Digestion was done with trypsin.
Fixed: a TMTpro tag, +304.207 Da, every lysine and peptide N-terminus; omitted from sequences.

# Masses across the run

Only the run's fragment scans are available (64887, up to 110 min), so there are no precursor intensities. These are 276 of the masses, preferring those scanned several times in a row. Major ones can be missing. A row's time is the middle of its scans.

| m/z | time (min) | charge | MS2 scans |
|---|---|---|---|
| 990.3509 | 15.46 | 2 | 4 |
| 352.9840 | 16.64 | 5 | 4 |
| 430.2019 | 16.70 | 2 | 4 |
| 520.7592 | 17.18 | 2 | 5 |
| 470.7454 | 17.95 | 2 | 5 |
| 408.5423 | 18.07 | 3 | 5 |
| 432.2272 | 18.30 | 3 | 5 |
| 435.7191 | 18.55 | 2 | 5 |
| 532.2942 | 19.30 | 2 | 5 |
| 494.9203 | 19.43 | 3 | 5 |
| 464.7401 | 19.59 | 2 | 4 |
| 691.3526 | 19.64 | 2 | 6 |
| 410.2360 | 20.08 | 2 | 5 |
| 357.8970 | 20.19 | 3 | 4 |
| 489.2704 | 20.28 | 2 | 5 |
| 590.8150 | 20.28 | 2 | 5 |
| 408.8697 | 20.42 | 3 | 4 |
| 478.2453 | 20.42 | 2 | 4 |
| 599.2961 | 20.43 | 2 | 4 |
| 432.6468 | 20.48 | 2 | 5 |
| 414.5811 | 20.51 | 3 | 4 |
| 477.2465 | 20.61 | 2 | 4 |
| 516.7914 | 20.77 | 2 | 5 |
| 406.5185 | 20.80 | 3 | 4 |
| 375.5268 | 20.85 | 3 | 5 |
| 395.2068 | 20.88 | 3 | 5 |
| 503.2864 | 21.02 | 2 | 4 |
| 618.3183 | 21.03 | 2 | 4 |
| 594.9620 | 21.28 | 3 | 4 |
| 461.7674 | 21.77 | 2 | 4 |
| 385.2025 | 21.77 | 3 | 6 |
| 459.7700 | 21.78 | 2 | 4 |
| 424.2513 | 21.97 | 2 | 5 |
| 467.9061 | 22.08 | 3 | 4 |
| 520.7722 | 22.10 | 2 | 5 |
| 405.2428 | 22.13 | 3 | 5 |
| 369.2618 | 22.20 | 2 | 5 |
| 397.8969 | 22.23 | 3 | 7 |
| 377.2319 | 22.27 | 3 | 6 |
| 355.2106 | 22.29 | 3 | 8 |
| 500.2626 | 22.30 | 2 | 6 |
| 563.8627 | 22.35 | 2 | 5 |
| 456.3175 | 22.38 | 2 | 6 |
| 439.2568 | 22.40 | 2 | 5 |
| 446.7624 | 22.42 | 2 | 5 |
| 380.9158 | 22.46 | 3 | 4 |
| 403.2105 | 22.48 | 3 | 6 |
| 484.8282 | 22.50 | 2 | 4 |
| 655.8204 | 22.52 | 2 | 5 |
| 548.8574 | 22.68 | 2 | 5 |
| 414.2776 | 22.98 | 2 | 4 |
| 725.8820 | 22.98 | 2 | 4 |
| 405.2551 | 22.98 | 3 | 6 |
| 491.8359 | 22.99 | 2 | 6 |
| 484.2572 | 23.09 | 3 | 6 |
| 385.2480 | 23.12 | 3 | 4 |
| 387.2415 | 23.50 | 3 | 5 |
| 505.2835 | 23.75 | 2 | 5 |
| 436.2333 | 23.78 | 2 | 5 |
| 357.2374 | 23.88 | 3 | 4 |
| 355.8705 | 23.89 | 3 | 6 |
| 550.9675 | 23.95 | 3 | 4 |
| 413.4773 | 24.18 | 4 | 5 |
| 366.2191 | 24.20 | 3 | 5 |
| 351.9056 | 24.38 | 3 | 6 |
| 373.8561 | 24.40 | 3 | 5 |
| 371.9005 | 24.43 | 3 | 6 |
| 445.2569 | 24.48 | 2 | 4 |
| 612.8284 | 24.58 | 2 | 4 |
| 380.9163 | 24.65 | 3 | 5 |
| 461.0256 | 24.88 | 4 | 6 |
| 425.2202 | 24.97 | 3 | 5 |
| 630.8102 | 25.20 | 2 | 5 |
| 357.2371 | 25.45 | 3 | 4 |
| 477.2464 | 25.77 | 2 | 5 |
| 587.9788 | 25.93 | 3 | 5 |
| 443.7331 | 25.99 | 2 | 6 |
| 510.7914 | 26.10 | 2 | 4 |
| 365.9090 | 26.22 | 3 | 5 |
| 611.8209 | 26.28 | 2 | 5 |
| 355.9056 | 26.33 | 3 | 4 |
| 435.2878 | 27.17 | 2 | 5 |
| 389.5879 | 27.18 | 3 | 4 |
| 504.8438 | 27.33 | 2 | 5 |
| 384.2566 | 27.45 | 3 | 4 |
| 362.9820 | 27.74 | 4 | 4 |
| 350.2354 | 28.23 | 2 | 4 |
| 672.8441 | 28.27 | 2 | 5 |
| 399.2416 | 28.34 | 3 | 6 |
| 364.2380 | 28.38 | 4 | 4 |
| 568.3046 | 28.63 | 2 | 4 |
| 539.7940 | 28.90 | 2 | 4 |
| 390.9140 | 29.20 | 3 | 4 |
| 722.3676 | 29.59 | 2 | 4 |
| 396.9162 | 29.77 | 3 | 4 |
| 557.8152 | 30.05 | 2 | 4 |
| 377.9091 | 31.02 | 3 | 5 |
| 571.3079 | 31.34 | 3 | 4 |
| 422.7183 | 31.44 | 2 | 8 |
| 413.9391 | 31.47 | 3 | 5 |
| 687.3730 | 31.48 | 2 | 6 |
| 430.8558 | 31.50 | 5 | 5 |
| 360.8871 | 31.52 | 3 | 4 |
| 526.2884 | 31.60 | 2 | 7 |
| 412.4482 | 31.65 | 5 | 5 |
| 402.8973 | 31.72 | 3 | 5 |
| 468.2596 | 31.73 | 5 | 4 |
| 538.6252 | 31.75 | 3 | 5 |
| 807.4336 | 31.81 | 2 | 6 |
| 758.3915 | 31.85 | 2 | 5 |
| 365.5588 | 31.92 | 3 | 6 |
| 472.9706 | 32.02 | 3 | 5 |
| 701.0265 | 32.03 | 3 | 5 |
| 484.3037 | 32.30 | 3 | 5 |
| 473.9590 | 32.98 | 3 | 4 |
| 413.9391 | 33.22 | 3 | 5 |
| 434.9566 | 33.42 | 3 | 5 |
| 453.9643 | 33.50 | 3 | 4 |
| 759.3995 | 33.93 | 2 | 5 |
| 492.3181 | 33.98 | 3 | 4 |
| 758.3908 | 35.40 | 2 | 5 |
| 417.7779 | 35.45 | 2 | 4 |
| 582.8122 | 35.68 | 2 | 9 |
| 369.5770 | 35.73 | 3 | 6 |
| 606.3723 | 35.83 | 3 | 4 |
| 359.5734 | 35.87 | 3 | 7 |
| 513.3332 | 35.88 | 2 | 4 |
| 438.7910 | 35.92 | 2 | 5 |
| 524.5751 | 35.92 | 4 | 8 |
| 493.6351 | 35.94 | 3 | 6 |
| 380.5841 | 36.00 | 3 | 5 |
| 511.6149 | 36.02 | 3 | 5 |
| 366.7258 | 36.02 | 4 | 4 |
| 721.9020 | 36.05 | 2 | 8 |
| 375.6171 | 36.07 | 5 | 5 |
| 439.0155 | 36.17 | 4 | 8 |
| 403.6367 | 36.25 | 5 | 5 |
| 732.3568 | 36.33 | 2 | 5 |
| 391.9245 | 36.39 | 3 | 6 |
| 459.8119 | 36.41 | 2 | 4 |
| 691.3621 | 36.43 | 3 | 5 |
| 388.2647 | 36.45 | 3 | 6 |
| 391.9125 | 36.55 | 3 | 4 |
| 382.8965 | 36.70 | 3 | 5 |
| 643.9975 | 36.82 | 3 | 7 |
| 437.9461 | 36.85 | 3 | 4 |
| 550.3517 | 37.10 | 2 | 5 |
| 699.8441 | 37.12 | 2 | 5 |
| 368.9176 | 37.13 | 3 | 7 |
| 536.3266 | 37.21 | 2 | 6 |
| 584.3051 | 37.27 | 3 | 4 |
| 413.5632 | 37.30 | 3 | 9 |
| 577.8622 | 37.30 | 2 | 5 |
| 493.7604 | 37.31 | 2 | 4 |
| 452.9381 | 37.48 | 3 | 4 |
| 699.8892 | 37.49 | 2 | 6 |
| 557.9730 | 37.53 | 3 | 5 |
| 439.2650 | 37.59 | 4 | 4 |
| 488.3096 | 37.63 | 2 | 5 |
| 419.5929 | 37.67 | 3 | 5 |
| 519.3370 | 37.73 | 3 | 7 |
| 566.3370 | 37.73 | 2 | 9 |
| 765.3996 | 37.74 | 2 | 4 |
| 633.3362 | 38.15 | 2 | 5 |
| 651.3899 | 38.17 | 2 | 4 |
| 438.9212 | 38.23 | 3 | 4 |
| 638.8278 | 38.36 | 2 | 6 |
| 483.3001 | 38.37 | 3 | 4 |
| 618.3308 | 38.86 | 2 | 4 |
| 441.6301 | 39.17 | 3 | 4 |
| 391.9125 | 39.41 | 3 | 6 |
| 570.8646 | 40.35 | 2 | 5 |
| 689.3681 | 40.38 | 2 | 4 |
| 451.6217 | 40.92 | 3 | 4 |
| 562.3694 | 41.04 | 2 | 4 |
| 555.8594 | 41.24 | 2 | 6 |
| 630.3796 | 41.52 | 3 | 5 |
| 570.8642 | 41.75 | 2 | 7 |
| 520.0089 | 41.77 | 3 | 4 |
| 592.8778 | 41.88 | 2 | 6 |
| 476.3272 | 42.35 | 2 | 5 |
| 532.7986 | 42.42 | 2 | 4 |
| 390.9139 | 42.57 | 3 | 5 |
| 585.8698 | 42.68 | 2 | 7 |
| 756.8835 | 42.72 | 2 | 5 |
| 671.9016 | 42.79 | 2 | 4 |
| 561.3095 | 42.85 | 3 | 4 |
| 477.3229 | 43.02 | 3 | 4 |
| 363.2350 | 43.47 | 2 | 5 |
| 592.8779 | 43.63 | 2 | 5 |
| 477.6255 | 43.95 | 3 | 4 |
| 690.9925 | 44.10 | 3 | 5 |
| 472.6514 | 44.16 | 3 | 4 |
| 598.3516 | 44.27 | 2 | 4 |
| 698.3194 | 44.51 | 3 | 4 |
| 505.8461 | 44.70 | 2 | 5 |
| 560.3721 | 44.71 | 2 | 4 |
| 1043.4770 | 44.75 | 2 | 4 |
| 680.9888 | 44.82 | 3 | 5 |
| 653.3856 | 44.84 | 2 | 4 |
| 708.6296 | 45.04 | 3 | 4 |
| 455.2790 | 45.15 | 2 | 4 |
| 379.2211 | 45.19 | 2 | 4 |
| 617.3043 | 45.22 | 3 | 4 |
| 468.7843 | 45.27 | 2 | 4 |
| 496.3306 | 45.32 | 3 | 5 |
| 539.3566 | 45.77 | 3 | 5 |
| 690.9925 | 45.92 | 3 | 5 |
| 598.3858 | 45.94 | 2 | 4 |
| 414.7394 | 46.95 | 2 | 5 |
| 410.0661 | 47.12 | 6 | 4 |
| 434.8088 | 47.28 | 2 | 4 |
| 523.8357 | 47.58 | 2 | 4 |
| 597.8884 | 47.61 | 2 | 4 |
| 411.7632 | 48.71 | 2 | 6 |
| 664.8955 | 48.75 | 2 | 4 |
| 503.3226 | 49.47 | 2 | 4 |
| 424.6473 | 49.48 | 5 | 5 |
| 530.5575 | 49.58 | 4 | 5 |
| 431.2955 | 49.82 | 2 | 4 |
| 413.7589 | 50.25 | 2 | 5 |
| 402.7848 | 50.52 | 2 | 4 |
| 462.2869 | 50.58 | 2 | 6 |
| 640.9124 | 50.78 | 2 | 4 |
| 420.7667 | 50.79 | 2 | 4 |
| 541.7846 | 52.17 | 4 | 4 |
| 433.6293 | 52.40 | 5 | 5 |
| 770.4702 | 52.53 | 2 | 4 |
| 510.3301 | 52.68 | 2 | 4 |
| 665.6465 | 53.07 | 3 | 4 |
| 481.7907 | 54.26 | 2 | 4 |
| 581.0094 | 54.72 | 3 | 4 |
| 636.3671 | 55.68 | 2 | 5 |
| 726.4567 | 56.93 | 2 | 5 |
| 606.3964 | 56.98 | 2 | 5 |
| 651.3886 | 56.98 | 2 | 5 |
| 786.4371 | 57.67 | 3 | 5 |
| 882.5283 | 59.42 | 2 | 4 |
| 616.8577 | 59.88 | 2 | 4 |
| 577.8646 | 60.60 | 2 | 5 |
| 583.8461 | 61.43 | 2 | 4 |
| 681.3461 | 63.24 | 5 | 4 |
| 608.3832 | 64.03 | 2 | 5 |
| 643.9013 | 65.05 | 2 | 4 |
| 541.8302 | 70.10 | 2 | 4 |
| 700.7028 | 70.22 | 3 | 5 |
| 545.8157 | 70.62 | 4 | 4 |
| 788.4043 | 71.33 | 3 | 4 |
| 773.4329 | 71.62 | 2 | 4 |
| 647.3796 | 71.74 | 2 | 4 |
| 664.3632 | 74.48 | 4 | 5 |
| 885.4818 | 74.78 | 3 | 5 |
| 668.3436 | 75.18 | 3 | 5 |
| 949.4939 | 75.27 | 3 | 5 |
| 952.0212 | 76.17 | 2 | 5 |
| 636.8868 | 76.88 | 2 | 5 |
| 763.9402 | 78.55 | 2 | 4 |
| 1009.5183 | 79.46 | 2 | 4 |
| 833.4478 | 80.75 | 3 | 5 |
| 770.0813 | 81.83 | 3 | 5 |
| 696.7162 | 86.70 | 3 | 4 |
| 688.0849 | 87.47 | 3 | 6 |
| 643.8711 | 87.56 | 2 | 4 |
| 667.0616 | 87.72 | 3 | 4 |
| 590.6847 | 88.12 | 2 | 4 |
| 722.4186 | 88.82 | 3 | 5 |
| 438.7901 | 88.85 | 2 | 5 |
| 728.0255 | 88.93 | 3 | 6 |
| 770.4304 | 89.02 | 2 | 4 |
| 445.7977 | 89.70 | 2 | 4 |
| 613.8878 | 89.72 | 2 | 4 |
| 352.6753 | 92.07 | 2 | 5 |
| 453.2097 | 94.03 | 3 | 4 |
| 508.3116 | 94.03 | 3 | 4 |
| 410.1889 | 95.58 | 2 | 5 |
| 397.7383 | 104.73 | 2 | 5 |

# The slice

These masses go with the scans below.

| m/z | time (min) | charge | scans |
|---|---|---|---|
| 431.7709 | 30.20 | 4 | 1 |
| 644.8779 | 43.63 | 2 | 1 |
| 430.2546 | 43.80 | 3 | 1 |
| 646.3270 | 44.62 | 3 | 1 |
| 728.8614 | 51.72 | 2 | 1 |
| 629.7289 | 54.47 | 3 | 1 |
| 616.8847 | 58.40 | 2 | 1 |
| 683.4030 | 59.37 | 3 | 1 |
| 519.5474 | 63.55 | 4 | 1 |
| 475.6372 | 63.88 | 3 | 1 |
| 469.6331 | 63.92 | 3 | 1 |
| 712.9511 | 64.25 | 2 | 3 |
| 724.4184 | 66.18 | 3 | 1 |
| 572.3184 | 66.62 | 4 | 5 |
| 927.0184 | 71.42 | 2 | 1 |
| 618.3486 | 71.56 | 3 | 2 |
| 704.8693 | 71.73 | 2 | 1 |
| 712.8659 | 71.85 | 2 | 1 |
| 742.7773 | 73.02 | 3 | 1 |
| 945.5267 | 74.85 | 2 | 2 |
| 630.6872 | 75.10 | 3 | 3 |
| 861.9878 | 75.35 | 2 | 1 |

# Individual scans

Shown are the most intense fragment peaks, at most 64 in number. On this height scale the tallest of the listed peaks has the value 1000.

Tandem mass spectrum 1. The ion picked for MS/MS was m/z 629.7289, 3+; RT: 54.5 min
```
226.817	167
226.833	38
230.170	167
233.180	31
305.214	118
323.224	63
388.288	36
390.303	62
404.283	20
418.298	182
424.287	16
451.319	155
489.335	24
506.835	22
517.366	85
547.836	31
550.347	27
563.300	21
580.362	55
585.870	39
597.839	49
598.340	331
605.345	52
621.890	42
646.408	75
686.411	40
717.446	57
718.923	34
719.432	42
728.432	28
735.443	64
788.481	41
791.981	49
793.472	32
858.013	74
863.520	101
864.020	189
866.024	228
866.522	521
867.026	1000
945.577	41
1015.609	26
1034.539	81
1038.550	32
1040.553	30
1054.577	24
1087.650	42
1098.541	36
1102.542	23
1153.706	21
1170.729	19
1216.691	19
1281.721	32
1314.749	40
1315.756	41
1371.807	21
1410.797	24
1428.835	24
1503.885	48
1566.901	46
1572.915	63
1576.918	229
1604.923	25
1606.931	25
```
Possible identities: {"LVEAASKEK": "99%"}
Peak labels:
* 305.214 = cleaved tag
* 390.303 = a(1)
* 418.298 = b(1)
* 451.319 = y(1)
* 506.835 = y(3) 2+
* 517.366 = b(2)
* 550.347 = y(4) 2+
* 580.362 = y(2)
* 585.870 = y(5) 2+
* 646.408 = b(3)
* 717.446 = b(4)
* 735.443 = y(8) 2+
* 788.481 = b(5)
* 1153.706 = y(5)-NH3
* 1170.729 = y(5)

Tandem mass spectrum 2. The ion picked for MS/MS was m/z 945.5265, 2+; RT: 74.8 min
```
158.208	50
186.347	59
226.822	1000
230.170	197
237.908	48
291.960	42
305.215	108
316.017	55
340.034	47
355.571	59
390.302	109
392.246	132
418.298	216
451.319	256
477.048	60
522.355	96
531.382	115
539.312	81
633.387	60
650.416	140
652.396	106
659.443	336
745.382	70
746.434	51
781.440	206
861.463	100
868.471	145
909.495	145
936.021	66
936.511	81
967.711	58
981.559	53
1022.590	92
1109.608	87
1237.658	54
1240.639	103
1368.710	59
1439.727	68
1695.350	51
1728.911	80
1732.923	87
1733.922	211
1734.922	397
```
Possible identities: {"SFLESLGSDQAK": "99%"}
Peak labels:
* 305.215 = cleaved tag
* 392.246 = b(1)
* 451.319 = y(1)
* 522.355 = y(2)
* 539.312 = b(2)
* 633.387 = y(3)-NH3
* 650.416 = y(3)
* 652.396 = b(3)
* 781.440 = b(4)
* 868.471 = b(5)
* 909.495 = y(6)
* 936.511 = parent-H2O 2+
* 981.559 = b(6)
* 1022.590 = y(7)
* 1109.608 = y(8)
* 1240.639 = b(9)
* 1368.710 = b(10)
* 1439.727 = b(11)

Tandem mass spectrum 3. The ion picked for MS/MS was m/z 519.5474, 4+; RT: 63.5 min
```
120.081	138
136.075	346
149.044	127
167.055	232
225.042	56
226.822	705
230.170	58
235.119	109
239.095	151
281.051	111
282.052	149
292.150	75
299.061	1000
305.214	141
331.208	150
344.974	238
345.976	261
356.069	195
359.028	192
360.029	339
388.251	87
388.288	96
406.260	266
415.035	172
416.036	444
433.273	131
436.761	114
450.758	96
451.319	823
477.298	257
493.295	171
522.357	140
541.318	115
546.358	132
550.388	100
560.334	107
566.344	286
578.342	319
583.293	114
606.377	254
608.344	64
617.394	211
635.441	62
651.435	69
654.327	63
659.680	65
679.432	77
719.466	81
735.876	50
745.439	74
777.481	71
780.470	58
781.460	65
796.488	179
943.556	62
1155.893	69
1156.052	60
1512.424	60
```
Possible identities: {"TSLIPHQLNIAHDVGR": "90%"}
Peak labels:
* 292.150 = y(5) 2+
* 305.214 = cleaved tag
* 331.208 = y(3)
* 406.260 = b(1)
* 493.295 = b(2)
* 541.318 = b(7) 2+
* 583.293 = y(5)
* 606.377 = b(3)
* 654.327 = y(6)
* 719.466 = b(4)

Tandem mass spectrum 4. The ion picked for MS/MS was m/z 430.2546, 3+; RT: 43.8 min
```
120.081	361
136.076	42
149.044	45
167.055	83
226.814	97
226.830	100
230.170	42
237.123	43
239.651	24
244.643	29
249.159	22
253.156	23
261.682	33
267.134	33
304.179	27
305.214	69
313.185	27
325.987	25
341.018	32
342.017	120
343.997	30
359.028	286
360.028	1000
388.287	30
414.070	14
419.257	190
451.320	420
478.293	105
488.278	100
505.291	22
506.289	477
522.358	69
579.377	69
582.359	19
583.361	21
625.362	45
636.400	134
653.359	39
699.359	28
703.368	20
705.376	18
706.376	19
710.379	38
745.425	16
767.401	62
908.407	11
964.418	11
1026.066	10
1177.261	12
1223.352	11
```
Possible identities: {"NSFGGAK": "99%"}
Peak labels:
* 120.081 = imm F
* 261.682 = y(2) 2+
* 305.214 = cleaved tag
* 419.257 = b(1)
* 451.320 = y(1)
* 478.293 = a(2)
* 488.278 = b(2)-H2O
* 506.289 = b(2)
* 522.358 = y(2)
* 579.377 = y(3)
* 625.362 = a(3)
* 636.400 = y(4)
* 653.359 = b(3)
* 710.379 = b(4)
* 767.401 = b(5)

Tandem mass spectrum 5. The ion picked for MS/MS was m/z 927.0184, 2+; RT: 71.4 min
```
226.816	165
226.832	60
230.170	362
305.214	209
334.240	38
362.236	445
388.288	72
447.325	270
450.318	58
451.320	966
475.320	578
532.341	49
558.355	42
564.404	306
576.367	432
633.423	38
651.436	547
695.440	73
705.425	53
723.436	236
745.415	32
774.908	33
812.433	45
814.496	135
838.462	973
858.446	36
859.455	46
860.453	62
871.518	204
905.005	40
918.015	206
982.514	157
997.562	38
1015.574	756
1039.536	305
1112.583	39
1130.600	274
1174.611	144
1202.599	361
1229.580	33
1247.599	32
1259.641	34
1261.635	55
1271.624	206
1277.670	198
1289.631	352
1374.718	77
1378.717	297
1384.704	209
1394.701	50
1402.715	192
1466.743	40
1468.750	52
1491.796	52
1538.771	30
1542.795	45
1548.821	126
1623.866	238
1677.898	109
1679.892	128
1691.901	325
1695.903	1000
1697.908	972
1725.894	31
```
Possible identities: {"GITFDSGGYSIK": "99%"}
Peak labels:
* 305.214 = cleaved tag
* 334.240 = a(1)
* 362.236 = b(1)
* 447.325 = a(2)
* 451.320 = y(1)
* 475.320 = b(2)
* 558.355 = b(3)-H2O
* 564.404 = y(2)
* 576.367 = b(3)
* 633.423 = y(3)-H2O
* 651.436 = y(3)
* 695.440 = a(4)
* 705.425 = b(4)-H2O
* 723.436 = b(4)
* 814.496 = y(4)
* 838.462 = b(5)
* 871.518 = y(5)
* 918.015 = parent-H2O 2+
* 982.514 = b(7)
* 997.562 = y(7)-H2O
* 1015.574 = y(7)
* 1039.536 = b(8)
* 1112.583 = y(8)-H2O
* 1130.600 = y(8)
* 1174.611 = a(9)
* 1202.599 = b(9)
* 1261.635 = a(10)
* 1271.624 = b(10)-H2O
* 1277.670 = y(9)
* 1289.631 = b(10)
* 1374.718 = a(11)
* 1378.717 = y(10)
* 1384.704 = b(11)-H2O
* 1402.715 = b(11)
* 1491.796 = y(11)

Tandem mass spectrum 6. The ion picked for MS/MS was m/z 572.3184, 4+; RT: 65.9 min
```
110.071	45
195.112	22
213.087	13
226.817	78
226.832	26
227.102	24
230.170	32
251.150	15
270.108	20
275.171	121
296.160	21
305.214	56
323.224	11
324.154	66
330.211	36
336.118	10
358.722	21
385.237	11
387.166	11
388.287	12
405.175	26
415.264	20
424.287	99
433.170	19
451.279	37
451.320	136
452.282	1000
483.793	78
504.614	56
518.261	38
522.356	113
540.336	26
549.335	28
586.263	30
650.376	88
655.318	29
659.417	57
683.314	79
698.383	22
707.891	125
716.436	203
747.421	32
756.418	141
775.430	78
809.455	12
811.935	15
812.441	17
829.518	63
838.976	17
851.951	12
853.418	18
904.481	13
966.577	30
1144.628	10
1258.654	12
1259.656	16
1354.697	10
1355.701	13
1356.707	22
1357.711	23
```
Possible identities: unidentified

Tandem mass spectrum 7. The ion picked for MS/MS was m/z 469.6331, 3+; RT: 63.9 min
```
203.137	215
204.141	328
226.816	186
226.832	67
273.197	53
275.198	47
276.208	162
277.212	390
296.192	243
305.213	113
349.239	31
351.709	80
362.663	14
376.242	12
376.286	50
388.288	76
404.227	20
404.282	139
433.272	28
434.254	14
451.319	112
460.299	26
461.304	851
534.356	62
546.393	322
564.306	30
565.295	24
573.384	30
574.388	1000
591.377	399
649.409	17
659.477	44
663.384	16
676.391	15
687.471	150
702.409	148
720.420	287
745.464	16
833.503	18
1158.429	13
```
Possible identities: {"VGLIEGT(-18.01)K": "90%"}
Peak labels:
* 296.192 = y(3) 2+
* 305.213 = cleaved tag
* 351.709 = y(4)-H2O 2+
* 376.286 = a(1)
* 404.282 = b(1)
* 451.319 = y(1)
* 461.304 = b(2)
* 534.356 = y(2)
* 546.393 = a(3)
* 574.388 = b(3)
* 591.377 = y(3)
* 659.477 = a(4)
* 687.471 = b(4)
* 702.409 = y(4)-H2O
* 720.420 = y(4)
* 833.503 = y(5)

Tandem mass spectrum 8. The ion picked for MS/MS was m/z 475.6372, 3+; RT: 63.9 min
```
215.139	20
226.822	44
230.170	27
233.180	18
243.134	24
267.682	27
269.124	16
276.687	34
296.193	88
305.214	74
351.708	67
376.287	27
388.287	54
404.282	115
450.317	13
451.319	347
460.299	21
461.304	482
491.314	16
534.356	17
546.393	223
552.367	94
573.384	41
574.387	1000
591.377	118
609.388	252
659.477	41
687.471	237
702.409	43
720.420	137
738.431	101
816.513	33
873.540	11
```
Relative to scan 7, the neutral mass is about 18.01 Da heavier. Shared peaks include that scan's b(1), b(2), b(3), b(4) and y(1). Shifted by that mass: that scan's y(2) to 552.367, y(3) to 609.388, y(4) to 738.431.
Possible identities: {"VGLIEGTK": "99%"}
Peak labels:
* 215.139 = int. IE-CO
* 243.134 = int. IE
* 267.682 = y(2)-H2O 2+
* 276.687 = y(2) 2+
* 296.193 = y(3)-H2O 2+
* 305.214 = cleaved tag
* 376.287 = a(1)
* 404.282 = b(1)
* 451.319 = y(1)
* 461.304 = b(2)
* 534.356 = y(2)-H2O
* 546.393 = a(3)
* 552.367 = y(2)
* 574.387 = b(3)
* 591.377 = y(3)-H2O
* 609.388 = y(3)
* 659.477 = a(4)
* 687.471 = b(4)
* 720.420 = y(4)-H2O
* 738.431 = y(4)
* 816.513 = b(5)
* 873.540 = b(6)

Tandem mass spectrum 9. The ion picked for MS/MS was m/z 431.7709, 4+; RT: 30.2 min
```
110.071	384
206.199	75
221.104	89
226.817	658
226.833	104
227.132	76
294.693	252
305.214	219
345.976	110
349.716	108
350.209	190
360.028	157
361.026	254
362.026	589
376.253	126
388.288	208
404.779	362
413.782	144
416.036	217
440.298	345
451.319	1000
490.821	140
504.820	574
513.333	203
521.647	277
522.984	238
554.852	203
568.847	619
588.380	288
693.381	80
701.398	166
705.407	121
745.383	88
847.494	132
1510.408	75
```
Possible identities: {"AKAEQHK": "99%"}
Peak labels:
* 110.071 = imm H
* 294.693 = y(2) 2+
* 305.214 = cleaved tag
* 350.209 = y(3)-NH3 2+
* 376.253 = b(1)
* 404.779 = b(2) 2+
* 440.298 = b(3) 2+
* 451.319 = y(1)
* 504.820 = b(4) 2+
* 568.847 = b(5) 2+
* 588.380 = y(2)

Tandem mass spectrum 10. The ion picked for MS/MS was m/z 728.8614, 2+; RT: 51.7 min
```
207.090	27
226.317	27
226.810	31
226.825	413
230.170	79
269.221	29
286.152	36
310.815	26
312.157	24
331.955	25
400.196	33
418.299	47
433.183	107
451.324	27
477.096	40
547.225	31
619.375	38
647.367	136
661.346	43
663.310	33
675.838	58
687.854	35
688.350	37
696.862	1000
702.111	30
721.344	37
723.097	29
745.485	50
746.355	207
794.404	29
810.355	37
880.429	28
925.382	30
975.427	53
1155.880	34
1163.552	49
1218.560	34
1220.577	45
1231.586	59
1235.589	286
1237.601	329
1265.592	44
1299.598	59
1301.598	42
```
Possible identities: {"LNDM(+15.99)VNW(+31.99)GR": "40%"}
Peak labels:
* 418.299 = b(1)
* 433.183 = y(3)-NH3
* 547.225 = y(4)-NH3
* 619.375 = a(3)
* 647.367 = b(3)
* 696.862 = parent-CH4SO 2+
* 746.355 = y(6)-CH4SO
* 794.404 = b(4)
* 810.355 = y(6)
* 925.382 = y(7)
* 975.427 = y(8)-CH4SO

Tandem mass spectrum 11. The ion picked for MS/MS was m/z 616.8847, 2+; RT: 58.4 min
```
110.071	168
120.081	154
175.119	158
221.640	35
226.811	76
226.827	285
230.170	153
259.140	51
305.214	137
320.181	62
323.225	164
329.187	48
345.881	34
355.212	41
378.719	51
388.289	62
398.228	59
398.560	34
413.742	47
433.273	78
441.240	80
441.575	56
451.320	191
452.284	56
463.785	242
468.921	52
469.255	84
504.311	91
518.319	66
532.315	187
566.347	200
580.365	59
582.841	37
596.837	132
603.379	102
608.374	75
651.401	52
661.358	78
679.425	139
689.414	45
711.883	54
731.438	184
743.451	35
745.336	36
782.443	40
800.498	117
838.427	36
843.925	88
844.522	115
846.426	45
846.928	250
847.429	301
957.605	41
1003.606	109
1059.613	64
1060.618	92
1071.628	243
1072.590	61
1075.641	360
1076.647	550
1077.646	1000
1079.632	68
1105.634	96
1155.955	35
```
Possible identities: {"QAVQLLTR": "90%"}
Peak labels:
* 175.119 = y(1)
* 259.140 = y(2)-NH3
* 305.214 = cleaved tag
* 433.273 = b(1)
* 504.311 = b(2)
* 603.379 = b(3)
* 608.374 = parent-NH3 2+
* 731.438 = b(4)
* 800.498 = y(7)
* 844.522 = b(5)
* 957.605 = b(6)

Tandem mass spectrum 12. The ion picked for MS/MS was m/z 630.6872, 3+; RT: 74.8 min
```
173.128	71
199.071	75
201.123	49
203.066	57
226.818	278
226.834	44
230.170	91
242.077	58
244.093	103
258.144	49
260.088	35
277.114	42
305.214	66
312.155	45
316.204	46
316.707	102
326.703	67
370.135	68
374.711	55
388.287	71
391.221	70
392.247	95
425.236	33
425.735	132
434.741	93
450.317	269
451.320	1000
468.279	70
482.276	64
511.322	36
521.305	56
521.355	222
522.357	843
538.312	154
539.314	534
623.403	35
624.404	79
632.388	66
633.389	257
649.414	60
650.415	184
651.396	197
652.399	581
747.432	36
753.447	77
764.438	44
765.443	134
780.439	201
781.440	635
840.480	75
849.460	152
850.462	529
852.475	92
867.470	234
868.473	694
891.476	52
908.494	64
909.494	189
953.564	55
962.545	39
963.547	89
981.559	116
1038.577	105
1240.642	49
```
The same neutral mass as scan 2, at another charge and at about the same time. Shared peaks include scan 2's b(4), b(5), b(6), b(9), y(1), y(2), y(3) and y(6).
Possible identities: {"SFLESLGSDQAK": "99%"}
Peak labels:
* 173.128 = int. SL-CO
* 201.123 = int. SL
* 203.066 = int. SD
* 242.077 = int. GSD-H2O
* 244.093 = int. DQ
* 258.144 = int. SLG
* 260.088 = int. GSD
* 305.214 = cleaved tag
* 374.711 = y(4)-NH3 2+
* 392.247 = b(1)
* 451.320 = y(1)
* 511.322 = a(2)
* 521.305 = b(2)-H2O
* 522.357 = y(2)
* 539.314 = b(2)
* 624.404 = a(3)
* 633.389 = y(3)-NH3
* 650.415 = y(3)
* 652.399 = b(3)
* 747.432 = y(4)-H2O
* 753.447 = a(4)
* 765.443 = y(4)
* 781.440 = b(4)
* 840.480 = a(5)
* 850.462 = b(5)-H2O
* 852.475 = y(5)
* 868.473 = b(5)
* 909.494 = y(6)
* 953.564 = a(6)
* 963.547 = b(6)-H2O
* 981.559 = b(6)
* 1038.577 = b(7)
* 1240.642 = b(9)

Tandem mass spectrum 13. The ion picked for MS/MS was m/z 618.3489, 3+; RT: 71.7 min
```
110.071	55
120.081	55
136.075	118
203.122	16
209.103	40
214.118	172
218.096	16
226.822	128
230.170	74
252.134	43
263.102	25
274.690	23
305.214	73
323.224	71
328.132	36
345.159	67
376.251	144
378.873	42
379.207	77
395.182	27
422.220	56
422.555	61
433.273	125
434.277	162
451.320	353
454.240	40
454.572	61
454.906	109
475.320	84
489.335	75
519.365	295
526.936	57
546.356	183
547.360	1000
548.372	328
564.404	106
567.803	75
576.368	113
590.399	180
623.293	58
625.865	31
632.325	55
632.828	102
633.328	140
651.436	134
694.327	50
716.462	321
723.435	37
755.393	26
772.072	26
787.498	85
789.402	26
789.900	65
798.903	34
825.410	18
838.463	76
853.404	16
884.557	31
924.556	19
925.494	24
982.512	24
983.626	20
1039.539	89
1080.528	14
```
The same neutral mass as scan 5, in a different charge state and at about the same time. Shared peaks include scan 5's b(3), b(4), b(5), b(7), b(8), y(1), y(2) and y(3).
Possible identities: {"GITFDSGGYSIK": "99%"}
Peak labels:
* 120.081 = imm F
* 136.075 = imm Y
* 305.214 = cleaved tag
* 451.320 = y(1)
* 475.320 = b(2)
* 548.372 = a(3)
* 564.404 = y(2)
* 576.368 = b(3)
* 651.436 = y(3)
* 723.435 = b(4)
* 838.463 = b(5)
* 925.494 = b(6)
* 982.512 = b(7)
* 1039.539 = b(8)

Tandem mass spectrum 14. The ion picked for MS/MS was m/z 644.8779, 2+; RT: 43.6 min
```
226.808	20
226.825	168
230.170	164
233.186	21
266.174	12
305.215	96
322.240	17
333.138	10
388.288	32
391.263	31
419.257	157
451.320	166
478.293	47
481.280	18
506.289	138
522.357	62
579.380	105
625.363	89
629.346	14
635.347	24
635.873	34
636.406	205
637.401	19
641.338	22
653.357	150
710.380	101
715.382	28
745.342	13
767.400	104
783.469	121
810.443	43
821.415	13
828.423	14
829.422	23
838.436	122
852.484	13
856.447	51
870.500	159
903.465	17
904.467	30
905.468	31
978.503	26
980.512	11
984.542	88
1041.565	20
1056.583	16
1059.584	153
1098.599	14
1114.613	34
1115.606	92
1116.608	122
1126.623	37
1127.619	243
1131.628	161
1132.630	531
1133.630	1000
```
Same neutral mass as scan 4, at another charge and at about the same time. Shared peaks include scan 4's b(1), b(2), b(3), b(4), b(5), y(1), y(2) and y(3).
Possible identities: {"NSFGGAK": "99%"}
Peak labels:
* 305.215 = cleaved tag
* 391.263 = a(1)
* 419.257 = b(1)
* 451.320 = y(1)
* 478.293 = a(2)
* 506.289 = b(2)
* 522.357 = y(2)
* 579.380 = y(3)
* 625.363 = a(3)
* 635.347 = b(3)-H2O
* 635.873 = parent-H2O 2+
* 653.357 = b(3)
* 710.380 = b(4)
* 767.400 = b(5)
* 783.469 = y(5)
* 810.443 = a(6)
* 821.415 = b(6)-NH3
* 838.436 = b(6)
* 852.484 = y(6)-H2O
* 870.500 = y(6)

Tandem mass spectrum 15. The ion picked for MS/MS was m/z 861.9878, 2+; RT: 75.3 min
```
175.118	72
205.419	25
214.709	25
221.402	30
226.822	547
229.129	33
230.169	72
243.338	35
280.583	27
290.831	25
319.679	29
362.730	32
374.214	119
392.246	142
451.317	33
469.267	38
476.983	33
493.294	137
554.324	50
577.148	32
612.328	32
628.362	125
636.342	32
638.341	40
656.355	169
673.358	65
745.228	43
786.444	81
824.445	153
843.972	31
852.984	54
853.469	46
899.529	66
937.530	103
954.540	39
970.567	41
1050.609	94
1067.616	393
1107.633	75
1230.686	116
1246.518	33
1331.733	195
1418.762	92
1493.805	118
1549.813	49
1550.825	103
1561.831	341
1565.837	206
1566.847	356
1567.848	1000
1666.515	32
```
Possible identities: {"STYPALLGLEQAR": "99%"}
Peak labels:
* 175.118 = y(1)
* 229.129 = y(2)-NH3
* 374.214 = y(3)
* 392.246 = b(1)
* 493.294 = b(2)
* 628.362 = a(3)
* 638.341 = b(3)-H2O
* 656.355 = b(3)
* 673.358 = y(6)
* 786.444 = y(7)
* 824.445 = b(5)
* 852.984 = parent-H2O 2+
* 853.469 = parent-NH3 2+
* 899.529 = y(8)
* 937.530 = b(6)
* 970.567 = y(9)
* 1050.609 = b(7)
* 1067.616 = y(10)
* 1107.633 = b(8)
* 1230.686 = y(11)
* 1331.733 = y(12)

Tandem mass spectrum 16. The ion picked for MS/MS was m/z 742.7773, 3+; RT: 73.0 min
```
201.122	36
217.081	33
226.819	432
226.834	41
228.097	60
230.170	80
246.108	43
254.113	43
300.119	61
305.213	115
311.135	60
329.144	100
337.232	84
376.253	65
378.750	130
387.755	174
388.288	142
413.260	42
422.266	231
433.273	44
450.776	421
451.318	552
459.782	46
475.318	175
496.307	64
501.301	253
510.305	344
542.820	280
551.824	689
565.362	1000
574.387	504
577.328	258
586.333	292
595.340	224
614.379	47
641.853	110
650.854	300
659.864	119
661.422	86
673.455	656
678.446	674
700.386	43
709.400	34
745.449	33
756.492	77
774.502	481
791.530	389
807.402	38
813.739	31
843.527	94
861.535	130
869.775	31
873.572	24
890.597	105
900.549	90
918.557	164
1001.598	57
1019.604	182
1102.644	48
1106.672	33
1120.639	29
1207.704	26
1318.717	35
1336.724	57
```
Possible identities: {"AVVVTSGTTSEVLLNK": "99%"}
Peak labels:
* 201.122 = int. VT
* 217.081 = int. SE
* 228.097 = int. TSG-H2O
* 246.108 = int. TSG
* 305.213 = cleaved tag
* 376.253 = b(1)
* 387.755 = y(4)-NH3 2+
* 451.318 = y(1)
* 475.318 = b(2)
* 565.362 = y(2)
* 574.387 = b(3)
* 661.422 = y(3)-NH3
* 673.455 = b(4)
* 678.446 = y(3)
* 756.492 = b(5)-H2O
* 774.502 = b(5)
* 791.530 = y(4)
* 843.527 = b(6)-H2O
* 861.535 = b(6)
* 873.572 = y(5)-NH3
* 890.597 = y(5)
* 900.549 = b(7)-H2O
* 918.557 = b(7)
* 1001.598 = b(8)-H2O
* 1019.604 = b(8)
* 1102.644 = b(9)-H2O
* 1106.672 = y(7)
* 1318.717 = b(11)-H2O
* 1336.724 = b(11)

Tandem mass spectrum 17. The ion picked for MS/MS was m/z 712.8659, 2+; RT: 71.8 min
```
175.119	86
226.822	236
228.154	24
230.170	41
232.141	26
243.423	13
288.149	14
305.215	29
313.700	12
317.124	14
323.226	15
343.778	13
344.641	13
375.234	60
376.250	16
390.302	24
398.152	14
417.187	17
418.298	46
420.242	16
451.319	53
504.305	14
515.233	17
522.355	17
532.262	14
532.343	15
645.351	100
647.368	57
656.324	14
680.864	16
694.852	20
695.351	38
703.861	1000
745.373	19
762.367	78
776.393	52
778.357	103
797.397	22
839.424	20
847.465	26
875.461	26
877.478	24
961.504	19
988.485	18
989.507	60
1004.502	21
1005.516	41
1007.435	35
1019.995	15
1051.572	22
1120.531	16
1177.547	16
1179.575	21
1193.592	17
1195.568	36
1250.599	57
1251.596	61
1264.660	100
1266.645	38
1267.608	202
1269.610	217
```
Possible identities: {"LNDM(+15.99)VNWGR": "99%"}
Peak labels:
* 175.119 = y(1)
* 232.141 = y(2)
* 305.215 = cleaved tag
* 390.302 = a(1)
* 418.298 = b(1)
* 515.233 = y(4)-NH3
* 532.262 = y(4)
* 532.343 = b(2)
* 647.368 = b(3)
* 680.864 = parent-CH4SO 2+
* 703.861 = parent-H2O 2+
* 776.393 = b(4)-H2O
* 875.461 = b(5)-H2O
* 989.507 = b(6)-H2O
* 1007.435 = y(8)
* 1193.592 = b(7)

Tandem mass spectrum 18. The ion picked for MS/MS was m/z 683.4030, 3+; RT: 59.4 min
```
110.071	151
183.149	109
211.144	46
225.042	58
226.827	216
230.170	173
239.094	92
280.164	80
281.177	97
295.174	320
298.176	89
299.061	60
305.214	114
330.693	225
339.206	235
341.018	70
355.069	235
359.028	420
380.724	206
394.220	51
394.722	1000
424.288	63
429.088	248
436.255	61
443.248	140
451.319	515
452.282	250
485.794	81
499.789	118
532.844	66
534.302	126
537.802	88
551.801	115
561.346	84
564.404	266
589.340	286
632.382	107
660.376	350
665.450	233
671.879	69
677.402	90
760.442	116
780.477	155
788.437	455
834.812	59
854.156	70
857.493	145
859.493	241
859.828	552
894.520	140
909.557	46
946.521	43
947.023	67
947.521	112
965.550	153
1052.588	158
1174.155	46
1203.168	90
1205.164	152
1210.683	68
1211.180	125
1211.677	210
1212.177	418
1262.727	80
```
Possible identities: none found

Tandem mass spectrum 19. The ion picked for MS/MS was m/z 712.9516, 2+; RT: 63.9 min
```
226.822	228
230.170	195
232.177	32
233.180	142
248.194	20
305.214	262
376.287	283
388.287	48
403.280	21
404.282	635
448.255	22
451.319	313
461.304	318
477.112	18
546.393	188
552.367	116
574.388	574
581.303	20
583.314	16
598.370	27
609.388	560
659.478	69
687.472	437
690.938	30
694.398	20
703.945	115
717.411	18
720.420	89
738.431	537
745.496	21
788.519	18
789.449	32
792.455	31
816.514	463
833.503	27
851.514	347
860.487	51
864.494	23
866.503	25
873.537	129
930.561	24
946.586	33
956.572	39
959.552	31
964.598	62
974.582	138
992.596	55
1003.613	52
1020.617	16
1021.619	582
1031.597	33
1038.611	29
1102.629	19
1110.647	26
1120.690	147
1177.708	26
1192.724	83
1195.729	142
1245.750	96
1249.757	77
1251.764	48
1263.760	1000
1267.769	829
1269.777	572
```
Same neutral mass as scan 8, at another charge and at about the same time. Shared peaks include that scan's b(3), b(4), b(5), b(6), y(1), y(2), y(3) and y(4).
Possible identities: {"VGLIEGTK": "99%"}
Peak labels:
* 305.214 = cleaved tag
* 376.287 = a(1)
* 404.282 = b(1)
* 451.319 = y(1)
* 461.304 = b(2)
* 546.393 = a(3)
* 552.367 = y(2)
* 574.388 = b(3)
* 609.388 = y(3)
* 659.478 = a(4)
* 687.472 = b(4)
* 703.945 = parent-H2O 2+
* 720.420 = y(4)-H2O
* 738.431 = y(4)
* 788.519 = a(5)
* 816.514 = b(5)
* 833.503 = y(5)-H2O
* 851.514 = y(5)
* 873.537 = b(6)
* 946.586 = y(6)-H2O
* 956.572 = b(7)-H2O
* 964.598 = y(6)
* 974.582 = b(7)
* 1003.613 = y(7)-H2O
* 1021.619 = y(7)

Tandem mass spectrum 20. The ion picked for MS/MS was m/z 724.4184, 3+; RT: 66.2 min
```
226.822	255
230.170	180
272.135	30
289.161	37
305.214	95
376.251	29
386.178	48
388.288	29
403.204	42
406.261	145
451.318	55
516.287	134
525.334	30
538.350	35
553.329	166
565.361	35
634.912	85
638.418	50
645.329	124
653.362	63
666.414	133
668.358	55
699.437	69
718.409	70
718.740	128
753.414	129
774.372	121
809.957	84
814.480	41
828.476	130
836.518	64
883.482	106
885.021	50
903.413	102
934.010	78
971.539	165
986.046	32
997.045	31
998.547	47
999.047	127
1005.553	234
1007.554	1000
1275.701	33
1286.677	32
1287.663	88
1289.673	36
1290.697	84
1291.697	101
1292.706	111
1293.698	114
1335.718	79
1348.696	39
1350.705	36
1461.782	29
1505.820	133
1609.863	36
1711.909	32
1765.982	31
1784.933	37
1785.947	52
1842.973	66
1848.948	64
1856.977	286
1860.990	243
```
Possible identities: {"TFIGIKEEEINNR": "99%"}
Peak labels:
* 272.135 = y(2)-NH3
* 289.161 = y(2)
* 305.214 = cleaved tag
* 386.178 = y(3)-NH3
* 403.204 = y(3)
* 406.261 = b(1)
* 516.287 = y(4)
* 525.334 = a(2)
* 553.329 = b(2)
* 634.912 = b(6) 2+
* 638.418 = a(3)
* 645.329 = y(5)
* 666.414 = b(3)
* 668.358 = y(8) 2+
* 699.437 = b(7) 2+
* 718.409 = parent-H2O 3+
* 718.740 = parent-NH3 3+
* 753.414 = y(10) 2+
* 774.372 = y(6)
* 809.957 = y(11) 2+
* 828.476 = b(9) 2+
* 836.518 = b(5)
* 883.482 = y(12) 2+
* 885.021 = b(10) 2+
* 903.413 = y(7)
* 1335.718 = y(8)
* 1505.820 = y(10)
* 1765.982 = y(12)

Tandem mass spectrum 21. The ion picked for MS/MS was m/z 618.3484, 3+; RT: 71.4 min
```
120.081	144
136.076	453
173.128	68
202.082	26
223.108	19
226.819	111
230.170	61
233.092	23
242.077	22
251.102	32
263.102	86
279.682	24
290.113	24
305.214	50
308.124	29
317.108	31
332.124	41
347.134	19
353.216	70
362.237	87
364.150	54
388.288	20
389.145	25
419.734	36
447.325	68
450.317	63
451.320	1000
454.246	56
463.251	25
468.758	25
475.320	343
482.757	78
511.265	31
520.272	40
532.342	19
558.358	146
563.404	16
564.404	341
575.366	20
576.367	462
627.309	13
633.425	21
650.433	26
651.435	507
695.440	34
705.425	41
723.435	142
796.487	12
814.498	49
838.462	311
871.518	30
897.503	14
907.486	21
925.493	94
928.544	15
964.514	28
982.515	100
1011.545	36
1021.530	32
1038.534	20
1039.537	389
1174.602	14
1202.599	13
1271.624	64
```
The same neutral mass as scan 5, at another charge and at about the same time. Recurring here: that scan's b(7), b(8), b(9), y(1), y(2), y(3), y(4) and y(5).
Possible identities: {"GITFDSGGYSIK": "99%"}
Peak labels:
* 120.081 = imm F
* 136.076 = imm Y
* 202.082 = int. SGG
* 223.108 = int. YS-CO
* 233.092 = int. YS-H2O
* 251.102 = int. YS
* 263.102 = int. FD
* 290.113 = int. GYS-H2O
* 305.214 = cleaved tag
* 308.124 = int. GYS
* 317.108 = int. DSGG
* 362.237 = b(1)
* 364.150 = int. TFD
* 447.325 = a(2)
* 451.320 = y(1)
* 475.320 = b(2)
* 558.358 = b(3)-H2O
* 564.404 = y(2)
* 576.367 = b(3)
* 633.425 = y(3)-H2O
* 651.435 = y(3)
* 695.440 = a(4)
* 705.425 = b(4)-H2O
* 723.435 = b(4)
* 796.487 = y(4)-H2O
* 814.498 = y(4)
* 838.462 = b(5)
* 871.518 = y(5)
* 897.503 = a(6)
* 907.486 = b(6)-H2O
* 925.493 = b(6)
* 928.544 = y(6)
* 964.514 = b(7)-H2O
* 982.515 = b(7)
* 1011.545 = a(8)
* 1021.530 = b(8)-H2O
* 1039.537 = b(8)
* 1174.602 = a(9)
* 1202.599 = b(9)
* 1271.624 = b(10)-H2O

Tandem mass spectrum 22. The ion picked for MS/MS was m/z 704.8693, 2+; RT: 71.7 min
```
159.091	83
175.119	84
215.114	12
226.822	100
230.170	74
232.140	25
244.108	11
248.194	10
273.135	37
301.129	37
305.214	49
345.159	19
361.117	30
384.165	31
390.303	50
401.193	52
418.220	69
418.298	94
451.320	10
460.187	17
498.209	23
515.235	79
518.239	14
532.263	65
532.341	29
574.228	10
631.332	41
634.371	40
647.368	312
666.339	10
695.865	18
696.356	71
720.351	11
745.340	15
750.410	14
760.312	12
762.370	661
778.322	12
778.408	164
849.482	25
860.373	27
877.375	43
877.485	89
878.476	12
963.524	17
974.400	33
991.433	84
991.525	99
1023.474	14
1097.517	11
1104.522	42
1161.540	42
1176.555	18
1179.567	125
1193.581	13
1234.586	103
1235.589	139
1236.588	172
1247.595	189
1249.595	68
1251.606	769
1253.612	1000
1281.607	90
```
Against scan 17, the neutral mass is about 15.99 Da lighter. Shared peaks include that scan's b(1), b(2), b(3), y(1), y(2) and y(4). Shifted by that mass: that scan's y(8) to 991.433.
Possible identities: {"LNDMVNWGR": "99%"}
Peak labels:
* 159.091 = imm W
* 175.119 = y(1)
* 215.114 = y(2)-NH3
* 232.140 = y(2)
* 305.214 = cleaved tag
* 345.159 = int. MVN
* 361.117 = int. NDM
* 390.303 = a(1)
* 401.193 = y(3)-NH3
* 418.220 = y(3)
* 418.298 = b(1)
* 460.187 = int. NDMV
* 515.235 = y(4)-NH3
* 532.263 = y(4)
* 532.341 = b(2)
* 631.332 = y(5)
* 647.368 = b(3)
* 695.865 = parent-H2O 2+
* 696.356 = parent-NH3 2+
* 745.340 = y(6)-NH3
* 750.410 = a(4)
* 762.370 = y(6)
* 778.408 = b(4)
* 849.482 = a(5)
* 860.373 = y(7)-NH3
* 877.485 = b(5)
* 963.524 = a(6)
* 991.433 = y(8)
* 991.525 = b(6)

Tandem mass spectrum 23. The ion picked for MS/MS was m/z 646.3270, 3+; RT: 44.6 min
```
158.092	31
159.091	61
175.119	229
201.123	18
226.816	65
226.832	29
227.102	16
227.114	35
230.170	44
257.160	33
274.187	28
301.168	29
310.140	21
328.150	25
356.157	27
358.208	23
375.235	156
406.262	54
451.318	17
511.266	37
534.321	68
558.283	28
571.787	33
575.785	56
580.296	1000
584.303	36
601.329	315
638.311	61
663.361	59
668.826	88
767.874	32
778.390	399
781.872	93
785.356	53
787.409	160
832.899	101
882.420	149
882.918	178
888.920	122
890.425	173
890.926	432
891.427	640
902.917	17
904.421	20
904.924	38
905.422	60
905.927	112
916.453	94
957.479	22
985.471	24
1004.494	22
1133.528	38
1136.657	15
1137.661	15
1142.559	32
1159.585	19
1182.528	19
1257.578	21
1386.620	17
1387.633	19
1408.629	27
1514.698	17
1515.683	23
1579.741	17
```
Possible identities: {"TQEDSREWPETVR": "99%"}
Peak labels:
* 158.092 = y(1)-NH3
* 159.091 = imm W
* 175.119 = y(1)
* 201.123 = int. TV
* 227.102 = int. PE
* 257.160 = y(2)-NH3
* 274.187 = y(2)
* 301.168 = y(5) 2+
* 310.140 = int. PET-H2O
* 328.150 = int. PET
* 358.208 = y(3)-NH3
* 375.235 = y(3)
* 406.262 = b(1)
* 511.266 = b(6) 2+
* 534.321 = b(2)
* 571.787 = y(9)-NH3 2+
* 575.785 = b(7) 2+
* 580.296 = y(9) 2+
* 584.303 = y(5)-NH3
* 601.329 = y(5)
* 663.361 = b(3)
* 668.826 = b(8) 2+
* 778.390 = b(4)
* 781.872 = b(10) 2+
* 787.409 = y(6)
* 916.453 = y(7)
* 1004.494 = b(6)-NH3
* 1133.528 = b(7)-NH3
* 1142.559 = y(9)-NH3
* 1159.585 = y(9)
* 1257.578 = y(10)-NH3
* 1386.620 = y(11)-NH3
* 1387.633 = y(11)-NH3 iso1
* 1514.698 = y(12)-NH3

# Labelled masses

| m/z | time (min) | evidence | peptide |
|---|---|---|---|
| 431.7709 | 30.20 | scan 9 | AKAEQHK |
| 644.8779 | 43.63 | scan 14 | NSFGGAK |
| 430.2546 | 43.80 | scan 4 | NSFGGAK |
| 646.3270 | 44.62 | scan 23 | TQEDSREWPETVR |
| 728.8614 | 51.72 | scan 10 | LNDM(+15.99)VNW(+31.99)GR (only a guess) |
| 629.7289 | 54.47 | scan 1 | LVEAASKEK |
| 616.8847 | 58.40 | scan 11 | QAVQLLTR |
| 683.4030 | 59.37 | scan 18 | unknown |
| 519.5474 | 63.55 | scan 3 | TSLIPHQLNIAHDVGR |
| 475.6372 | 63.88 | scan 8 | VGLIEGTK |
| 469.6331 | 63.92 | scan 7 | VGLIEGT(-18.01)K |
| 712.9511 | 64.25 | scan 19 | VGLIEGTK |
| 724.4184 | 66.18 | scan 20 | TFIGIKEEEINNR |
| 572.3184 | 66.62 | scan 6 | unknown |
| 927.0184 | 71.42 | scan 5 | GITFDSGGYSIK |
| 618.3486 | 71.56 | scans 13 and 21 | GITFDSGGYSIK |
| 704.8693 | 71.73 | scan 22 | LNDMVNWGR |
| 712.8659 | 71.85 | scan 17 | LNDM(+15.99)VNWGR |
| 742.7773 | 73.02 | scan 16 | AVVVTSGTTSEVLLNK |
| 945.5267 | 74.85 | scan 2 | SFLESLGSDQAK |
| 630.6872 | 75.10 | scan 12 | SFLESLGSDQAK |
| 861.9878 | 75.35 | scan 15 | STYPALLGLEQAR |